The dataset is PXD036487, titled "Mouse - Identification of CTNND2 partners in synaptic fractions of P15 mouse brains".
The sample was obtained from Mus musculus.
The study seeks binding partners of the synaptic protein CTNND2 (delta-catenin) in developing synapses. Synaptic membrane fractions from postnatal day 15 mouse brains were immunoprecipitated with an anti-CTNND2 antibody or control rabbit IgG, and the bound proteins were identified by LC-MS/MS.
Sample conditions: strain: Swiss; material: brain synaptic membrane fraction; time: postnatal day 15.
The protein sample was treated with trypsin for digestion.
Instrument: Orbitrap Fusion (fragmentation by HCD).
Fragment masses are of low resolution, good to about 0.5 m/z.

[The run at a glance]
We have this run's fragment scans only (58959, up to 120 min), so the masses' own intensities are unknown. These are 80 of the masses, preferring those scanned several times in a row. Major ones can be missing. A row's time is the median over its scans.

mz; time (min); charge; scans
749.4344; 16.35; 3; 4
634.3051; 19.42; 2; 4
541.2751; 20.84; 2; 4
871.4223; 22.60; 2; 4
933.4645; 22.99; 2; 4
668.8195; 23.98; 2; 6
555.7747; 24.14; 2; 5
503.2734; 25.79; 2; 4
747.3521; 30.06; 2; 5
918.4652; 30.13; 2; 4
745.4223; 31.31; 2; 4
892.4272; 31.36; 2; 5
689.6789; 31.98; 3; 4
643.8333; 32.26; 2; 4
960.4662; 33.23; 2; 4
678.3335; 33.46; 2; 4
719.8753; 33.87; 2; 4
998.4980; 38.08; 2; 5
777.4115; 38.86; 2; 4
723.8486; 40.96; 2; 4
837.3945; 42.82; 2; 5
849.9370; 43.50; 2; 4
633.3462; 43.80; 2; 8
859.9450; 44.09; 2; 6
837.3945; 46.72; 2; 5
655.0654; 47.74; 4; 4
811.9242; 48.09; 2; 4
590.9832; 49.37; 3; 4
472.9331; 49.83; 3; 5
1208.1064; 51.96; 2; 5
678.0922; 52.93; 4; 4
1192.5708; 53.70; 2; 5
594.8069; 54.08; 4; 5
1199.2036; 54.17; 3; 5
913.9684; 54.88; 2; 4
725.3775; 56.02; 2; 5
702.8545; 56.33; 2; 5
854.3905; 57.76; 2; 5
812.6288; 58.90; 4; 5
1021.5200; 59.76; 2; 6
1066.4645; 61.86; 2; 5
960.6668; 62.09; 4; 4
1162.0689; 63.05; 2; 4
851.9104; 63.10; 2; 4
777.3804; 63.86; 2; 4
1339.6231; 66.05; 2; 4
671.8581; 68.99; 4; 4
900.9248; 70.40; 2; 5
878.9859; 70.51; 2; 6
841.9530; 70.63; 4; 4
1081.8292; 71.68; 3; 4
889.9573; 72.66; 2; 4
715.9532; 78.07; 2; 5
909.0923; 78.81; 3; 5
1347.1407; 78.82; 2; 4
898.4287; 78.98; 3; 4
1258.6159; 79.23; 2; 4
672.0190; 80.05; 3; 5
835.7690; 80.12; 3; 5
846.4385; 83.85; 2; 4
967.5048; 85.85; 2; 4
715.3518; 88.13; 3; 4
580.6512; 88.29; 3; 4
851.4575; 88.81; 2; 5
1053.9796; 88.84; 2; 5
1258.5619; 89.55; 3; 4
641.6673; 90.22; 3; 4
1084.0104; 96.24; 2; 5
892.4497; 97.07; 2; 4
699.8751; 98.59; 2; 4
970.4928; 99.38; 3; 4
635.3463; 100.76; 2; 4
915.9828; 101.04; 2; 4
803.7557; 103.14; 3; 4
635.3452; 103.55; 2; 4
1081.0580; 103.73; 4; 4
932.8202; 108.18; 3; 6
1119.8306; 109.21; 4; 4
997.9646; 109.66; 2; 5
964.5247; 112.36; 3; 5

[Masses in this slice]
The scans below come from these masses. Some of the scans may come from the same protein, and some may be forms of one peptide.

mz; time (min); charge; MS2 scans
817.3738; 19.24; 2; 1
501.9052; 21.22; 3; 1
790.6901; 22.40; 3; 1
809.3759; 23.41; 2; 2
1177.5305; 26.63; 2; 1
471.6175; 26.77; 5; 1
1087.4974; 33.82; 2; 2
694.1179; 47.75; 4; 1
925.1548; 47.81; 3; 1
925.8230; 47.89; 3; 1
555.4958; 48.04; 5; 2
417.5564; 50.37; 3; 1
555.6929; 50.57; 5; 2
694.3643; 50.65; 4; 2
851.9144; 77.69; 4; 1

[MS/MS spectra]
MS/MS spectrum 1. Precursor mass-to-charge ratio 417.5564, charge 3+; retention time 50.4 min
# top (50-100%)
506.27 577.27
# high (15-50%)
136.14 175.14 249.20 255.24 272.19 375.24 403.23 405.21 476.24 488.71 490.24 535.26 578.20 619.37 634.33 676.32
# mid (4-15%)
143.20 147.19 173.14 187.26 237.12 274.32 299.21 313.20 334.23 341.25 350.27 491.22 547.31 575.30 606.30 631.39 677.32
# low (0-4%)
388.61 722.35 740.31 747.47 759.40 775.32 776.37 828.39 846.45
Rank 1: YLQAVVSSMPR - 99%
Protein: Myotubularin-related protein 5 (Sbf1, Q6ZPE2)
Interpreted peaks: 136.14 immonium Y, 175.14 y1, 249.20 a2, 255.24 y2-NH3, 272.19 y2, 403.23 y3, 405.21 b3, 476.24 b4, 490.24 y4, 491.22 y4 iso1, 535.26 y10-H2O++, 575.30 b5, 577.27 y5, 578.20 y5 iso1, 676.32 y6, 677.32 y6 iso1, 775.32 y7, 846.45 y8

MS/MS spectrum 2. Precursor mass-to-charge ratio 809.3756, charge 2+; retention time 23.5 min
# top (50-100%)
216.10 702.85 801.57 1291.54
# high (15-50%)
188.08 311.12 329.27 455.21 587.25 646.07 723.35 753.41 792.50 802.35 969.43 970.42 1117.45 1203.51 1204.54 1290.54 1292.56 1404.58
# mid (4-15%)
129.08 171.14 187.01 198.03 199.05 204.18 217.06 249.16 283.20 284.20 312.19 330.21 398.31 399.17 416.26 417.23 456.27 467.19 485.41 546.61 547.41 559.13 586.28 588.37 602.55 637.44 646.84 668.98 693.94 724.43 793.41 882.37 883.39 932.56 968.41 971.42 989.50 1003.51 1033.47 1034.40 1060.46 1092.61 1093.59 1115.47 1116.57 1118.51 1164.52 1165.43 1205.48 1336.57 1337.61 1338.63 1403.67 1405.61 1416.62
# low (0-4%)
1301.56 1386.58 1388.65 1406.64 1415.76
Rank 1: NTLSSFSSAHMGGHGK - 99%
Protein: Myotubularin-related protein 5 (Sbf1, Q6ZPE2)
Interpreted peaks: 129.08 y1-H2O, 187.01 y2-NH3, 188.08 a2, 198.03 b2-H2O, 204.18 y2, 216.10 b2, 311.12 b3-H2O, 329.27 b3, 398.31 y4, 416.26 b4, 455.21 y5, 586.28 y6, 723.35 y7, 968.41 y10, 1115.47 y11, 1203.51 b12-NH3, 1386.58 a14

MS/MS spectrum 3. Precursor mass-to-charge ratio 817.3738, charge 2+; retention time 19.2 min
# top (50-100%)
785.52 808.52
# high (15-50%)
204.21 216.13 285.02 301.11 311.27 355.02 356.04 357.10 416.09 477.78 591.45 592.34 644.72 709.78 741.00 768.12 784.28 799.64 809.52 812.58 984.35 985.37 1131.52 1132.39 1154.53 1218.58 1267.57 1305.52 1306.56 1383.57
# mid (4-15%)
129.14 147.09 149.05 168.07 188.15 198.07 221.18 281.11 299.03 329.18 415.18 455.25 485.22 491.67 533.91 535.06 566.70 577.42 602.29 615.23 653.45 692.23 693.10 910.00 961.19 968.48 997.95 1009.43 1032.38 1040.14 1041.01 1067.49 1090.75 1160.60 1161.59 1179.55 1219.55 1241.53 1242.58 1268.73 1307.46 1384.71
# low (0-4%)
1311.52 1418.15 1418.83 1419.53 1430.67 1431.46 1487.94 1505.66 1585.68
Compared with scan 2, this peptide measures about 16.00 Da heavier. Shared peaks include scan 2's b2, b3, b4, y2 and y5. Shifted by that mass: scan 2's y6 to 602.29, y10 to 984.35, y11 to 1131.52.
Rank 1: NTLSSFSSAHM(ox)GGHGK - 99%
Protein: Myotubularin-related protein 5 (Sbf1, Q6ZPE2)
Interpreted peaks: 129.14 y1-H2O, 147.09 y1, 188.15 a2, 198.07 b2-H2O, 204.21 y2, 216.13 b2, 301.11 a3, 311.27 b3-H2O, 329.18 b3, 416.09 b4, 455.25 y5, 485.22 b5-H2O, 602.29 y6, 653.45 y13++, 709.78 y14++, 808.52 p-H2O++, 984.35 y10, 985.37 y10 iso1, 1032.38 b10, 1131.52 y11, 1161.59 b11-H2O, 1179.55 b11, 1218.58 y12, 1305.52 y13, 1306.56 y13 iso1, 1418.83 y14, 1430.67 b14

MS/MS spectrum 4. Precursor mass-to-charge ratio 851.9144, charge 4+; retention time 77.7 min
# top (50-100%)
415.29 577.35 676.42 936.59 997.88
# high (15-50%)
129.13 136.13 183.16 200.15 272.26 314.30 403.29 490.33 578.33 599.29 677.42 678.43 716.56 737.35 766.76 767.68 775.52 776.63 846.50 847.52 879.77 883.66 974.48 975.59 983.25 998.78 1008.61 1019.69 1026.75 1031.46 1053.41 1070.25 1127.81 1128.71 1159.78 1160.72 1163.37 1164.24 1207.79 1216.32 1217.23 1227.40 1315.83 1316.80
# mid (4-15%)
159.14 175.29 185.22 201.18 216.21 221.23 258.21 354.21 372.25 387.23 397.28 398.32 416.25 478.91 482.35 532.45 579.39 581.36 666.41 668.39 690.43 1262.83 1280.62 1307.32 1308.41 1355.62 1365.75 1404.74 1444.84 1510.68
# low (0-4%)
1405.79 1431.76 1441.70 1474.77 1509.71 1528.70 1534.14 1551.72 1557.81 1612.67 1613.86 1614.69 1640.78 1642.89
Compared with scan 1, this peptide measures about 2153.98 Da heavier. Shared peaks include scan 1's y1, y2, y3, y4, y5, y6, y7 and y8.
Rank 1: AQNTPSPGQAQADSSSLEQEKYLQAVVSSMPR - 99%
Protein: Myotubularin-related protein 5 (Sbf1, Q6ZPE2)
Interpreted peaks: 136.13 immonium Y, 175.29 y1, 183.16 b2-NH3, 200.15 b2, 272.26 y2, 314.30 b3, 387.23 a4, 397.28 b4-H2O, 403.29 y3, 415.29 b4, 416.25 b4 iso1, 490.33 y4, 577.35 y5, 578.33 y5 iso1, 581.36 b6-H2O, 599.29 b6, 668.39 a7, 676.42 y6, 677.42 y6 iso1, 775.52 y7, 776.63 y7 iso1, 846.50 y8, 936.59 y26+++, 974.48 y9, 983.25 y17++, 997.88 y28+++, 1026.75 y18++, 1031.46 y29+++, 1070.25 y19++, 1127.81 y20++, 1159.78 b22++, 1163.37 y21++, 1216.32 b23++, 1227.40 y22++, 1262.83 y23++, 1315.83 b25++, 1509.71 b16-H2O, 1510.68 b16-NH3, 1640.78 b17

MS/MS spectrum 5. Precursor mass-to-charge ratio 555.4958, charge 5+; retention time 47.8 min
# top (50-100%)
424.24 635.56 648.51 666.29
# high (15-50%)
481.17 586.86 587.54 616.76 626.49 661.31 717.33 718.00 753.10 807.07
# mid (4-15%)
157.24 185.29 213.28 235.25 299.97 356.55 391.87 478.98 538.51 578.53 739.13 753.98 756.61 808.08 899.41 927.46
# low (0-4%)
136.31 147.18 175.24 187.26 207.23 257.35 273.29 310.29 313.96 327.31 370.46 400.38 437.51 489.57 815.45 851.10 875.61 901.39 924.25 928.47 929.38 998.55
Rank 1: LAGRDLLSTPHTNGAPPDSGFLRPQR - 99%
Protein: Myotubularin-related protein 5 (Sbf1, Q6ZPE2)
Interpreted peaks: 175.24 y1, 185.29 b2, 400.38 y3, 437.51 y7++, 478.98 b14+++, 481.17 y8++, 586.86 y10++, 616.76 y17+++, 626.49 b6, 635.56 y11++, 753.10 b15++, 756.61 y14++, 807.07 y15++, 875.61 y16++, 927.46 b9, 928.47 b9 iso1

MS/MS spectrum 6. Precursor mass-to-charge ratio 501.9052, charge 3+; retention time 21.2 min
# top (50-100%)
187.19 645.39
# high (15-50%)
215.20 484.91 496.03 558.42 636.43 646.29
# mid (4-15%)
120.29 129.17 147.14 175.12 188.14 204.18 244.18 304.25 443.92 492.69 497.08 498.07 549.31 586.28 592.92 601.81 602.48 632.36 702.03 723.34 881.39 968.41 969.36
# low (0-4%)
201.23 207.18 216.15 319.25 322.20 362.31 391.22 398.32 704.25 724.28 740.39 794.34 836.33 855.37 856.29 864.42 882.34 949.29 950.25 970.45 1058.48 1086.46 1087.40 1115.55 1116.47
Compared with scan 2, this peptide measures about 114.04 Da lighter. Recurring here: that scan's y2, y4, y6, y7, y10 and y11. Moved by the same mass: scan 2's b3 to 215.20 (b2 here).
Rank 1: TLSSFSSAHMGGHGK - 99%
Protein: Myotubularin-related protein 5 (Sbf1, Q6ZPE2)
Interpreted peaks: 129.17 y1-H2O, 147.14 y1, 187.19 a2, 204.18 y2, 215.20 b2, 362.31 y7++, 391.22 b8++, 398.32 y4, 484.91 y10++, 496.03 p-H2O+++, 549.31 y11-H2O++, 558.42 y11++, 586.28 y6, 592.92 y12-H2O++, 601.81 y12++, 636.43 y13-H2O++, 645.39 y13++, 702.03 y14++, 723.34 y7, 724.28 y7 iso1, 794.34 y8, 864.42 y9-NH3, 881.39 y9, 882.34 y9 iso1, 968.41 y10, 969.36 y10 iso1, 1115.55 y11, 1116.47 y11 iso1

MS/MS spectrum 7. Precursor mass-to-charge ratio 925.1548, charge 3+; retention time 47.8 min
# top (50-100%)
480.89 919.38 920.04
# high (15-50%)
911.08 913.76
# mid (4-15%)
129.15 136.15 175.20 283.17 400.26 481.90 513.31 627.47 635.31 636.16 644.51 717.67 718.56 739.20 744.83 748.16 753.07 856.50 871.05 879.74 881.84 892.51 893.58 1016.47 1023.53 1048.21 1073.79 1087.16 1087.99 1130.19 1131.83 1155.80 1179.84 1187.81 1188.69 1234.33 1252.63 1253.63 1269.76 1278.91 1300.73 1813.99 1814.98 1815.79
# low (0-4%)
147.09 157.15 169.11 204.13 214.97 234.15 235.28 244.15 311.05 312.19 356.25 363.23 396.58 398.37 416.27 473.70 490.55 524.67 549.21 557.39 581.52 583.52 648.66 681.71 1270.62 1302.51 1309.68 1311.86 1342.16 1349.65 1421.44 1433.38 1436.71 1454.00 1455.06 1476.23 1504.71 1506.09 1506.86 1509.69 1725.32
The same neutral mass as scan 5, in a different charge state and at about the same time. Recurring here: that scan's b15++, y1, y3, y8++ and y11++.
Rank 1: LAGRDLLSTPHTNGAPPDSGFLRPQR - 90%
Protein: Myotubularin-related protein 5 (Sbf1, Q6ZPE2)
Interpreted peaks: 175.20 y1, 398.37 b4, 400.26 y3, 480.89 y8++, 513.31 b5, 581.52 b11++, 635.31 y11++, 717.67 b14++, 739.20 b7, 753.07 b15++, 856.50 y7-NH3, 881.84 y25-H2O+++ or y25-NH3+++, 919.38 p-H2O+++, 1187.81 b23++, 1252.63 y11-NH3, 1253.63 y11-NH3 iso1, 1269.76 y11, 1270.62 y11 iso1, 1504.71 b15, 1813.99 b18, 1814.98 b18 iso1

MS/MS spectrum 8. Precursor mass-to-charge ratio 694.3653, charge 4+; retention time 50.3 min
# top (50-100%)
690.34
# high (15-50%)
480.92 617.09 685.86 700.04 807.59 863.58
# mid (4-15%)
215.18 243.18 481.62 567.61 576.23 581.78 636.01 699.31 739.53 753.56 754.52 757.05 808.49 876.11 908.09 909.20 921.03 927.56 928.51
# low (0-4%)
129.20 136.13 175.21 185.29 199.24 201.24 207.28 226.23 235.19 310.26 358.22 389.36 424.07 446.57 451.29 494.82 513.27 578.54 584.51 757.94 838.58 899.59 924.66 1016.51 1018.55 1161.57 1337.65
Relative to scan 5, the neutral mass is about 0.99 Da heavier. Recurring here: scan 5's b9, b15++, y8++, y14++ and y17+++.
Rank 1: LAGRDLLSTPHTN(deam)GAPPDSGFLRPQR - 85%
Protein: Myotubularin-related protein 5 (Sbf1, Q6ZPE2)
Interpreted peaks: 480.92 y8++, 567.61 b17+++, 581.78 b11++, 584.51 y16+++, 617.09 y17+++, 699.31 y13++, 739.53 b7, 753.56 b15++, 757.05 y14++, 807.59 y15++, 876.11 y16++, 908.09 b18++, 924.66 y17++, 927.56 b9, 928.51 b9 iso1

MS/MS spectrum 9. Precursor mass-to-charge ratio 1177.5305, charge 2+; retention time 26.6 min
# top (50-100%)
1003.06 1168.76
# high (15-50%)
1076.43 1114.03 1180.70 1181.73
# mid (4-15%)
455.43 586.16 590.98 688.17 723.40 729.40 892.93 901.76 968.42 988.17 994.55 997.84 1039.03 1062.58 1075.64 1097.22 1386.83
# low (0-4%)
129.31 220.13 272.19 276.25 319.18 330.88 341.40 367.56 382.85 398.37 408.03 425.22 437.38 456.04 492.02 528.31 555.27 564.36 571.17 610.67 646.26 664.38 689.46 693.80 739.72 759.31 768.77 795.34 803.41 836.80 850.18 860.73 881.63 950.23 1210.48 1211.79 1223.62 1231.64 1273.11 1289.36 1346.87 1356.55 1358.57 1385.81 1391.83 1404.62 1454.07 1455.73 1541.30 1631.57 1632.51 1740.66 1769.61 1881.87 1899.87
Relative to scan 2, this peptide measures about 736.31 Da heavier. Shared peaks include scan 2's y5, y6, y7 and y10.
Rank 1: YADSSGRNTLSSFSSAHMGGHGK - 99%
Protein: Myotubularin-related protein 5 (Sbf1, Q6ZPE2)
Interpreted peaks: 341.40 y3, 455.43 y5, 586.16 y6, 723.40 y7, 881.63 y9, 968.42 y10, 1003.06 y20++, 1076.43 b21++, 1168.76 p-H2O++, 1386.83 b13, 1455.73 b14-H2O, 1881.87 b18-H2O

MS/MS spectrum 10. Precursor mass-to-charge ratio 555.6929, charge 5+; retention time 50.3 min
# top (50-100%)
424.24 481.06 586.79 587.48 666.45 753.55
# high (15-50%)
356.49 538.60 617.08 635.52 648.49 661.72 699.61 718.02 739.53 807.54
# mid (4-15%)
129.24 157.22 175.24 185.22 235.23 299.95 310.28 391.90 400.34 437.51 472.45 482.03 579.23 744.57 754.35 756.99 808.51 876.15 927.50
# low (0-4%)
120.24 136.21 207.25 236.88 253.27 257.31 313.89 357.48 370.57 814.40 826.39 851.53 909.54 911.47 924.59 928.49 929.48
The same neutral mass as scan 8, at another charge and at about the same time. Shared peaks include that scan's b15++, y8++, y13++, y14++, y15++, y16++, y17++ and y17+++.
Rank 1: LAGRDLLSTPHTN(deam)GAPPDSGFLRPQR - 95%
Protein: Myotubularin-related protein 5 (Sbf1, Q6ZPE2)
Interpreted peaks: 157.22 a2 or y1-H2O, 175.24 y1, 185.22 b2, 313.89 b6++, 400.34 y3, 437.51 y7++, 481.06 y8++, 538.60 y9++ or y15+++, 586.79 y10++, 617.08 y17+++, 635.52 y11++, 699.61 y13++, 718.02 b14++, 739.53 b7, 744.57 b15-H2O++, 753.55 b15++, 756.99 y14++, 807.54 y15++, 826.39 b8, 876.15 y16++, 924.59 y17++, 927.50 b9, 928.49 b9 iso1

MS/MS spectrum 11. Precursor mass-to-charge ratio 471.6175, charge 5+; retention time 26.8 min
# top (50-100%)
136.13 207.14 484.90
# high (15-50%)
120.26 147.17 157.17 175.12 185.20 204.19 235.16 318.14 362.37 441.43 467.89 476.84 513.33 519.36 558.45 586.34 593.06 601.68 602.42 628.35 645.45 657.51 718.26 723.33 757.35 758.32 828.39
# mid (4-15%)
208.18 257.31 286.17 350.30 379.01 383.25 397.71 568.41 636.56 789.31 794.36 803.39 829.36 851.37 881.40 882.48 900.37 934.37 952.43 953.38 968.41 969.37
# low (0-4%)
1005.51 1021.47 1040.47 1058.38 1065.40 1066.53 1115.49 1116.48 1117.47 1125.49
The same neutral mass as scan 9, at another charge and at about the same time. Shared peaks include scan 9's y6, y7, y9 and y10.
Rank 1: YADSSGRNTLSSFSSAHMGGHGK - 99%
Protein: Myotubularin-related protein 5 (Sbf1, Q6ZPE2)
Interpreted peaks: 120.26 immonium F, 136.13 immonium Y, 147.17 y1, 204.19 y2, 207.14 a2, 235.16 b2, 350.30 b3, 362.37 y7++, 397.71 y8++, 441.43 y9++, 476.84 b9++, 484.90 y10++, 558.45 y11++, 586.34 y6, 601.68 y12++, 645.45 y13++, 723.33 y7, 794.36 y8, 851.37 b8, 881.40 y9, 882.48 y9 iso1, 934.37 b9-H2O, 952.43 b9, 953.38 b9 iso1, 968.41 y10, 1065.40 b10, 1115.49 y11, 1116.48 y11 iso1

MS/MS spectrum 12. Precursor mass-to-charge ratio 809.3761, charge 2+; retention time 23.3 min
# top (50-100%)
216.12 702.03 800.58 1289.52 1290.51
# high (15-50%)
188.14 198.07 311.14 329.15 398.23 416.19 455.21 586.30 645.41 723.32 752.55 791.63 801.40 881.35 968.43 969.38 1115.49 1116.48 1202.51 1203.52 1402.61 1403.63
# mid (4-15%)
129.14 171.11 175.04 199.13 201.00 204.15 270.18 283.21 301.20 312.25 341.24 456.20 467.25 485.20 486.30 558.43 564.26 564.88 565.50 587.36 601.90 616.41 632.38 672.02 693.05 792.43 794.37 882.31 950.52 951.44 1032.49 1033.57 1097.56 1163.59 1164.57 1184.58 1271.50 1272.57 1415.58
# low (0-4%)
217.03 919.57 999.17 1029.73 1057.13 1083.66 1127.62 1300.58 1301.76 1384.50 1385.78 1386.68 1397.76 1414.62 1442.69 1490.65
Same precursor as scan 2 and at about the same time. The peaks in common include that scan's b4, y2, y4, y5, y6, y7, y10 and y11.
Rank 1: NTLSSFSSAHMGGHGK - 99%
Protein: Myotubularin-related protein 5 (Sbf1, Q6ZPE2)
Interpreted peaks: 129.14 y1-H2O, 188.14 a2, 198.07 b2-H2O, 204.15 y2, 216.12 b2, 301.20 a3, 311.14 b3-H2O, 329.15 b3, 341.24 y3, 398.23 y4, 416.19 b4, 455.21 y5, 456.20 y5 iso1, 485.20 b5-H2O, 558.43 y11++, 586.30 y6, 587.36 y6 iso1, 601.90 y12++ or b12-H2O++, 632.38 b6-H2O, 645.41 y13++, 702.03 y14++, 723.32 y7, 752.55 y15++, 794.37 y8, 800.58 p-H2O++, 881.35 y9, 882.31 y9 iso1, 950.52 y10-H2O, 968.43 y10, 969.38 y10 iso1, 1032.49 b10, 1033.57 b10 iso1, 1097.56 y11-H2O, 1115.49 y11, 1116.48 y11 iso1, 1163.59 b11, 1164.57 b11 iso1, 1184.58 y12-H2O, 1202.51 y12, 1203.52 y12 iso1, 1271.50 y13-H2O, 1289.52 y13, 1290.51 y13 iso1, 1402.61 y14, 1403.63 y14 iso1, 1414.62 b14

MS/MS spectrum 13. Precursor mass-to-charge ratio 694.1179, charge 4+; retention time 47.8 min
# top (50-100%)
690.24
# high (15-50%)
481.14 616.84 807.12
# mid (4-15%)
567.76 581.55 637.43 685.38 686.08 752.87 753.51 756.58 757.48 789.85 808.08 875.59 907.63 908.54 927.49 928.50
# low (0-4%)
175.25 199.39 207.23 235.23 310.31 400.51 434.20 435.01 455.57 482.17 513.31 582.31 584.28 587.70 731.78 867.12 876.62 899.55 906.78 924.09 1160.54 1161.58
Same neutral mass as scan 7, at another charge and at about the same time. Recurring here: scan 7's b5, b11++, b15++, y1 and y8++.
Rank 1: LAGRDLLSTPHTNGAPPDSGFLRPQR - 90%
Protein: Myotubularin-related protein 5 (Sbf1, Q6ZPE2)
Interpreted peaks: 175.25 y1, 481.14 y8++, 513.31 b5, 581.55 b11++, 584.28 y16+++, 752.87 b15++, 756.58 y14++, 807.12 y15++, 875.59 y16++, 907.63 b18++, 924.09 y17++, 927.49 b9, 928.50 b9 iso1, 1161.58 b11

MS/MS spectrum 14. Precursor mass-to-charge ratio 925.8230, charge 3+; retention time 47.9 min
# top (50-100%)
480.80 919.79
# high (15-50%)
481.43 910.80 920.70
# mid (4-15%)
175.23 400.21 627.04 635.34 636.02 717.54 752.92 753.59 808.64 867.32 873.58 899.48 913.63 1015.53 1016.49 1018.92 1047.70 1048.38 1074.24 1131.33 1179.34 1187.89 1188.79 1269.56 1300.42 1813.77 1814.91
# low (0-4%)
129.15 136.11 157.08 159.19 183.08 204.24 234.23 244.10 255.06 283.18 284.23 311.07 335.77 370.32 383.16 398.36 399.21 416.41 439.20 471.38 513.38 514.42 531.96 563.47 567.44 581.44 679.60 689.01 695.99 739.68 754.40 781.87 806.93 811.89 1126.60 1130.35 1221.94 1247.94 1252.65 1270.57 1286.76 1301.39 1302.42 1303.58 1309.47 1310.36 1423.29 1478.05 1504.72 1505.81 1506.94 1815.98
Rank 1: LAGRDLLSTPHTNGAPPDSGFLRPQR via the M+2 peak - 90%
Protein: Myotubularin-related protein 5 (Sbf1, Q6ZPE2)
Interpreted peaks: 175.23 y1, 398.36 b4, 400.21 y3, 480.80 y8++, 513.38 b5, 514.42 b5 iso1, 581.44 b11++, 635.34 y11++, 689.01 b13++, 717.54 b14++, 752.92 b15++, 806.93 y15++, 873.58 y7, 1131.33 y21++, 1187.89 b23++, 1188.79 y22++, 1252.65 y11-NH3, 1269.56 y11, 1270.57 y11 iso1, 1300.42 b25++, 1504.72 b15, 1505.81 b15 iso1, 1813.77 b18

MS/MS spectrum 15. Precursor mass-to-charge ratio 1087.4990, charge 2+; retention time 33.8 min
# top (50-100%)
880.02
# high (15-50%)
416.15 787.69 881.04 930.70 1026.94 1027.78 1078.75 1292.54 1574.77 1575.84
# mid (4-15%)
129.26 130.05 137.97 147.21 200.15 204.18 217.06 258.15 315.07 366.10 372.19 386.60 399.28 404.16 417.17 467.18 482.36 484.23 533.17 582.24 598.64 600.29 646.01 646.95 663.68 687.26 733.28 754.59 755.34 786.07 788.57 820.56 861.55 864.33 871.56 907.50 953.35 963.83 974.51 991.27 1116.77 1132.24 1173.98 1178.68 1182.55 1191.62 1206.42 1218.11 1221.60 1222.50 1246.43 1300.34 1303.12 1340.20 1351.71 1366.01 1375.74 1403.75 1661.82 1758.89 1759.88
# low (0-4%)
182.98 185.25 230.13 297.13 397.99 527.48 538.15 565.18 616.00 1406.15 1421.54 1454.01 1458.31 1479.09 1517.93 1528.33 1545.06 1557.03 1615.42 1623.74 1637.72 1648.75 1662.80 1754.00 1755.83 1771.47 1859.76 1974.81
Rank 1: AQN(deam)TPSPGQAQADSSSLEQEK - 95%
Protein: Myotubularin-related protein 5 (Sbf1, Q6ZPE2)
Interpreted peaks: 147.21 y1, 182.98 b2-NH3, 200.15 b2, 258.15 y2-H2O, 297.13 b3-H2O, 315.07 b3, 399.28 b4-NH3, 404.16 y3, 416.15 b4, 417.17 b4 iso1, 533.17 y4, 582.24 b6-H2O, 600.29 b6, 733.28 y6, 787.69 y15++, 820.56 y7, 864.33 b9-H2O, 880.02 y17++, 907.50 y8, 930.70 y18++, 953.35 b10, 1078.75 p-H2O++, 1221.60 y11, 1292.54 y12, 1403.75 y13-NH3, 1574.77 y15, 1575.84 y15 iso1, 1623.74 b17-H2O, 1661.82 y16, 1662.80 y16 iso1, 1758.89 y17, 1759.88 y17 iso1, 1859.76 y18, 1974.81 y19

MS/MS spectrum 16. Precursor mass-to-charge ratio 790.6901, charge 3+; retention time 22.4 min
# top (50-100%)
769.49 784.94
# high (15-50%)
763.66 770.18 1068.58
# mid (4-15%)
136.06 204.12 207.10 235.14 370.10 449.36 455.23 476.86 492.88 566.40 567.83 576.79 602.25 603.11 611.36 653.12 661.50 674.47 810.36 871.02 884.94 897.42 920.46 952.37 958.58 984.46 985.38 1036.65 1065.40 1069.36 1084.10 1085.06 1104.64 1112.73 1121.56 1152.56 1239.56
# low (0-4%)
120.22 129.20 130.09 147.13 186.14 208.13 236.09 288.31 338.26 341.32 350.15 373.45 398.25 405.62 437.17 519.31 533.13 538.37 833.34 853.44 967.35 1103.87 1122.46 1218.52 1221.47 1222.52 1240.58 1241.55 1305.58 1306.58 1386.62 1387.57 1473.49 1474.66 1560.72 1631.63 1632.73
Relative to scan 11, the neutral mass is about 16.00 Da heavier. The peaks in common include scan 11's b2, b3, b9, b9++, b10, y1 and y2. Shifted by that mass, divided by the ion's charge: scan 11's y6 to 602.25, y8 to 810.36, y9 to 897.42, y9++ to 449.36, y10 to 984.46.
Rank 1: YADSSGRNTLSSFSSAHM(ox)GGHGK - 99%
Protein: Myotubularin-related protein 5 (Sbf1, Q6ZPE2)
Interpreted peaks: 120.22 immonium F, 136.06 immonium Y, 147.13 y1, 186.14 y2-H2O, 204.12 y2, 207.10 a2, 235.14 b2, 341.32 y3, 350.15 b3, 398.25 y4, 437.17 b4, 449.36 y9++, 455.23 y5, 476.86 b9++, 492.88 y10++, 566.40 y11++, 567.83 b11-H2O++, 576.79 b11++, 602.25 y6, 611.36 b12-H2O++, 674.47 y20+++, 784.94 p-H2O+++, 810.36 y8, 833.34 b8-H2O, 884.94 b17++, 897.42 y9, 952.37 b9, 984.46 y10, 985.38 y10 iso1, 1065.40 b10, 1068.58 y21++, 1084.10 b21++, 1152.56 b11, 1218.52 y12, 1239.56 b12, 1240.58 b12 iso1, 1305.58 y13, 1306.58 y13 iso1, 1386.62 b13, 1387.57 b13 iso1, 1560.72 b15, 1631.63 b16, 1632.73 b16 iso1

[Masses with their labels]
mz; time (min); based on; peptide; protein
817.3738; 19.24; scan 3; NTLSSFSSAHM(ox)GGHGK; Sbf1
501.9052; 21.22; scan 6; TLSSFSSAHMGGHGK; Sbf1
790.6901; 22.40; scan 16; YADSSGRNTLSSFSSAHM(ox)GGHGK; Sbf1
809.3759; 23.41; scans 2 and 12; NTLSSFSSAHMGGHGK; Sbf1
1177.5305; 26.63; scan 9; YADSSGRNTLSSFSSAHMGGHGK; Sbf1
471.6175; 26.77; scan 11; YADSSGRNTLSSFSSAHMGGHGK; Sbf1
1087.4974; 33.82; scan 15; AQN(deam)TPSPGQAQADSSSLEQEK; Sbf1
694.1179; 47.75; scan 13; LAGRDLLSTPHTNGAPPDSGFLRPQR; Sbf1
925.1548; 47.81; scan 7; LAGRDLLSTPHTNGAPPDSGFLRPQR; Sbf1
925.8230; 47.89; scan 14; LAGRDLLSTPHTNGAPPDSGFLRPQR via the M+2 peak; Sbf1
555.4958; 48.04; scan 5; LAGRDLLSTPHTNGAPPDSGFLRPQR; Sbf1
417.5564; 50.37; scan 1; YLQAVVSSMPR; Sbf1
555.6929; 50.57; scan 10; LAGRDLLSTPHTN(deam)GAPPDSGFLRPQR; Sbf1
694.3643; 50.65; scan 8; LAGRDLLSTPHTN(deam)GAPPDSGFLRPQR; Sbf1
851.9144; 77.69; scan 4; AQNTPSPGQAQADSSSLEQEKYLQAVVSSMPR; Sbf1

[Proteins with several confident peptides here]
- Scans 1, 2, 3, 4, 5, 6, 7, 8, 9, 10, 11, 12, 13, 14, 15 and 16: 7 peptides of Myotubularin-related protein 5 (Sbf1, Q6ZPE2). These scans cover residues 1223-1277 and 1298-1323 of its 1867 residues.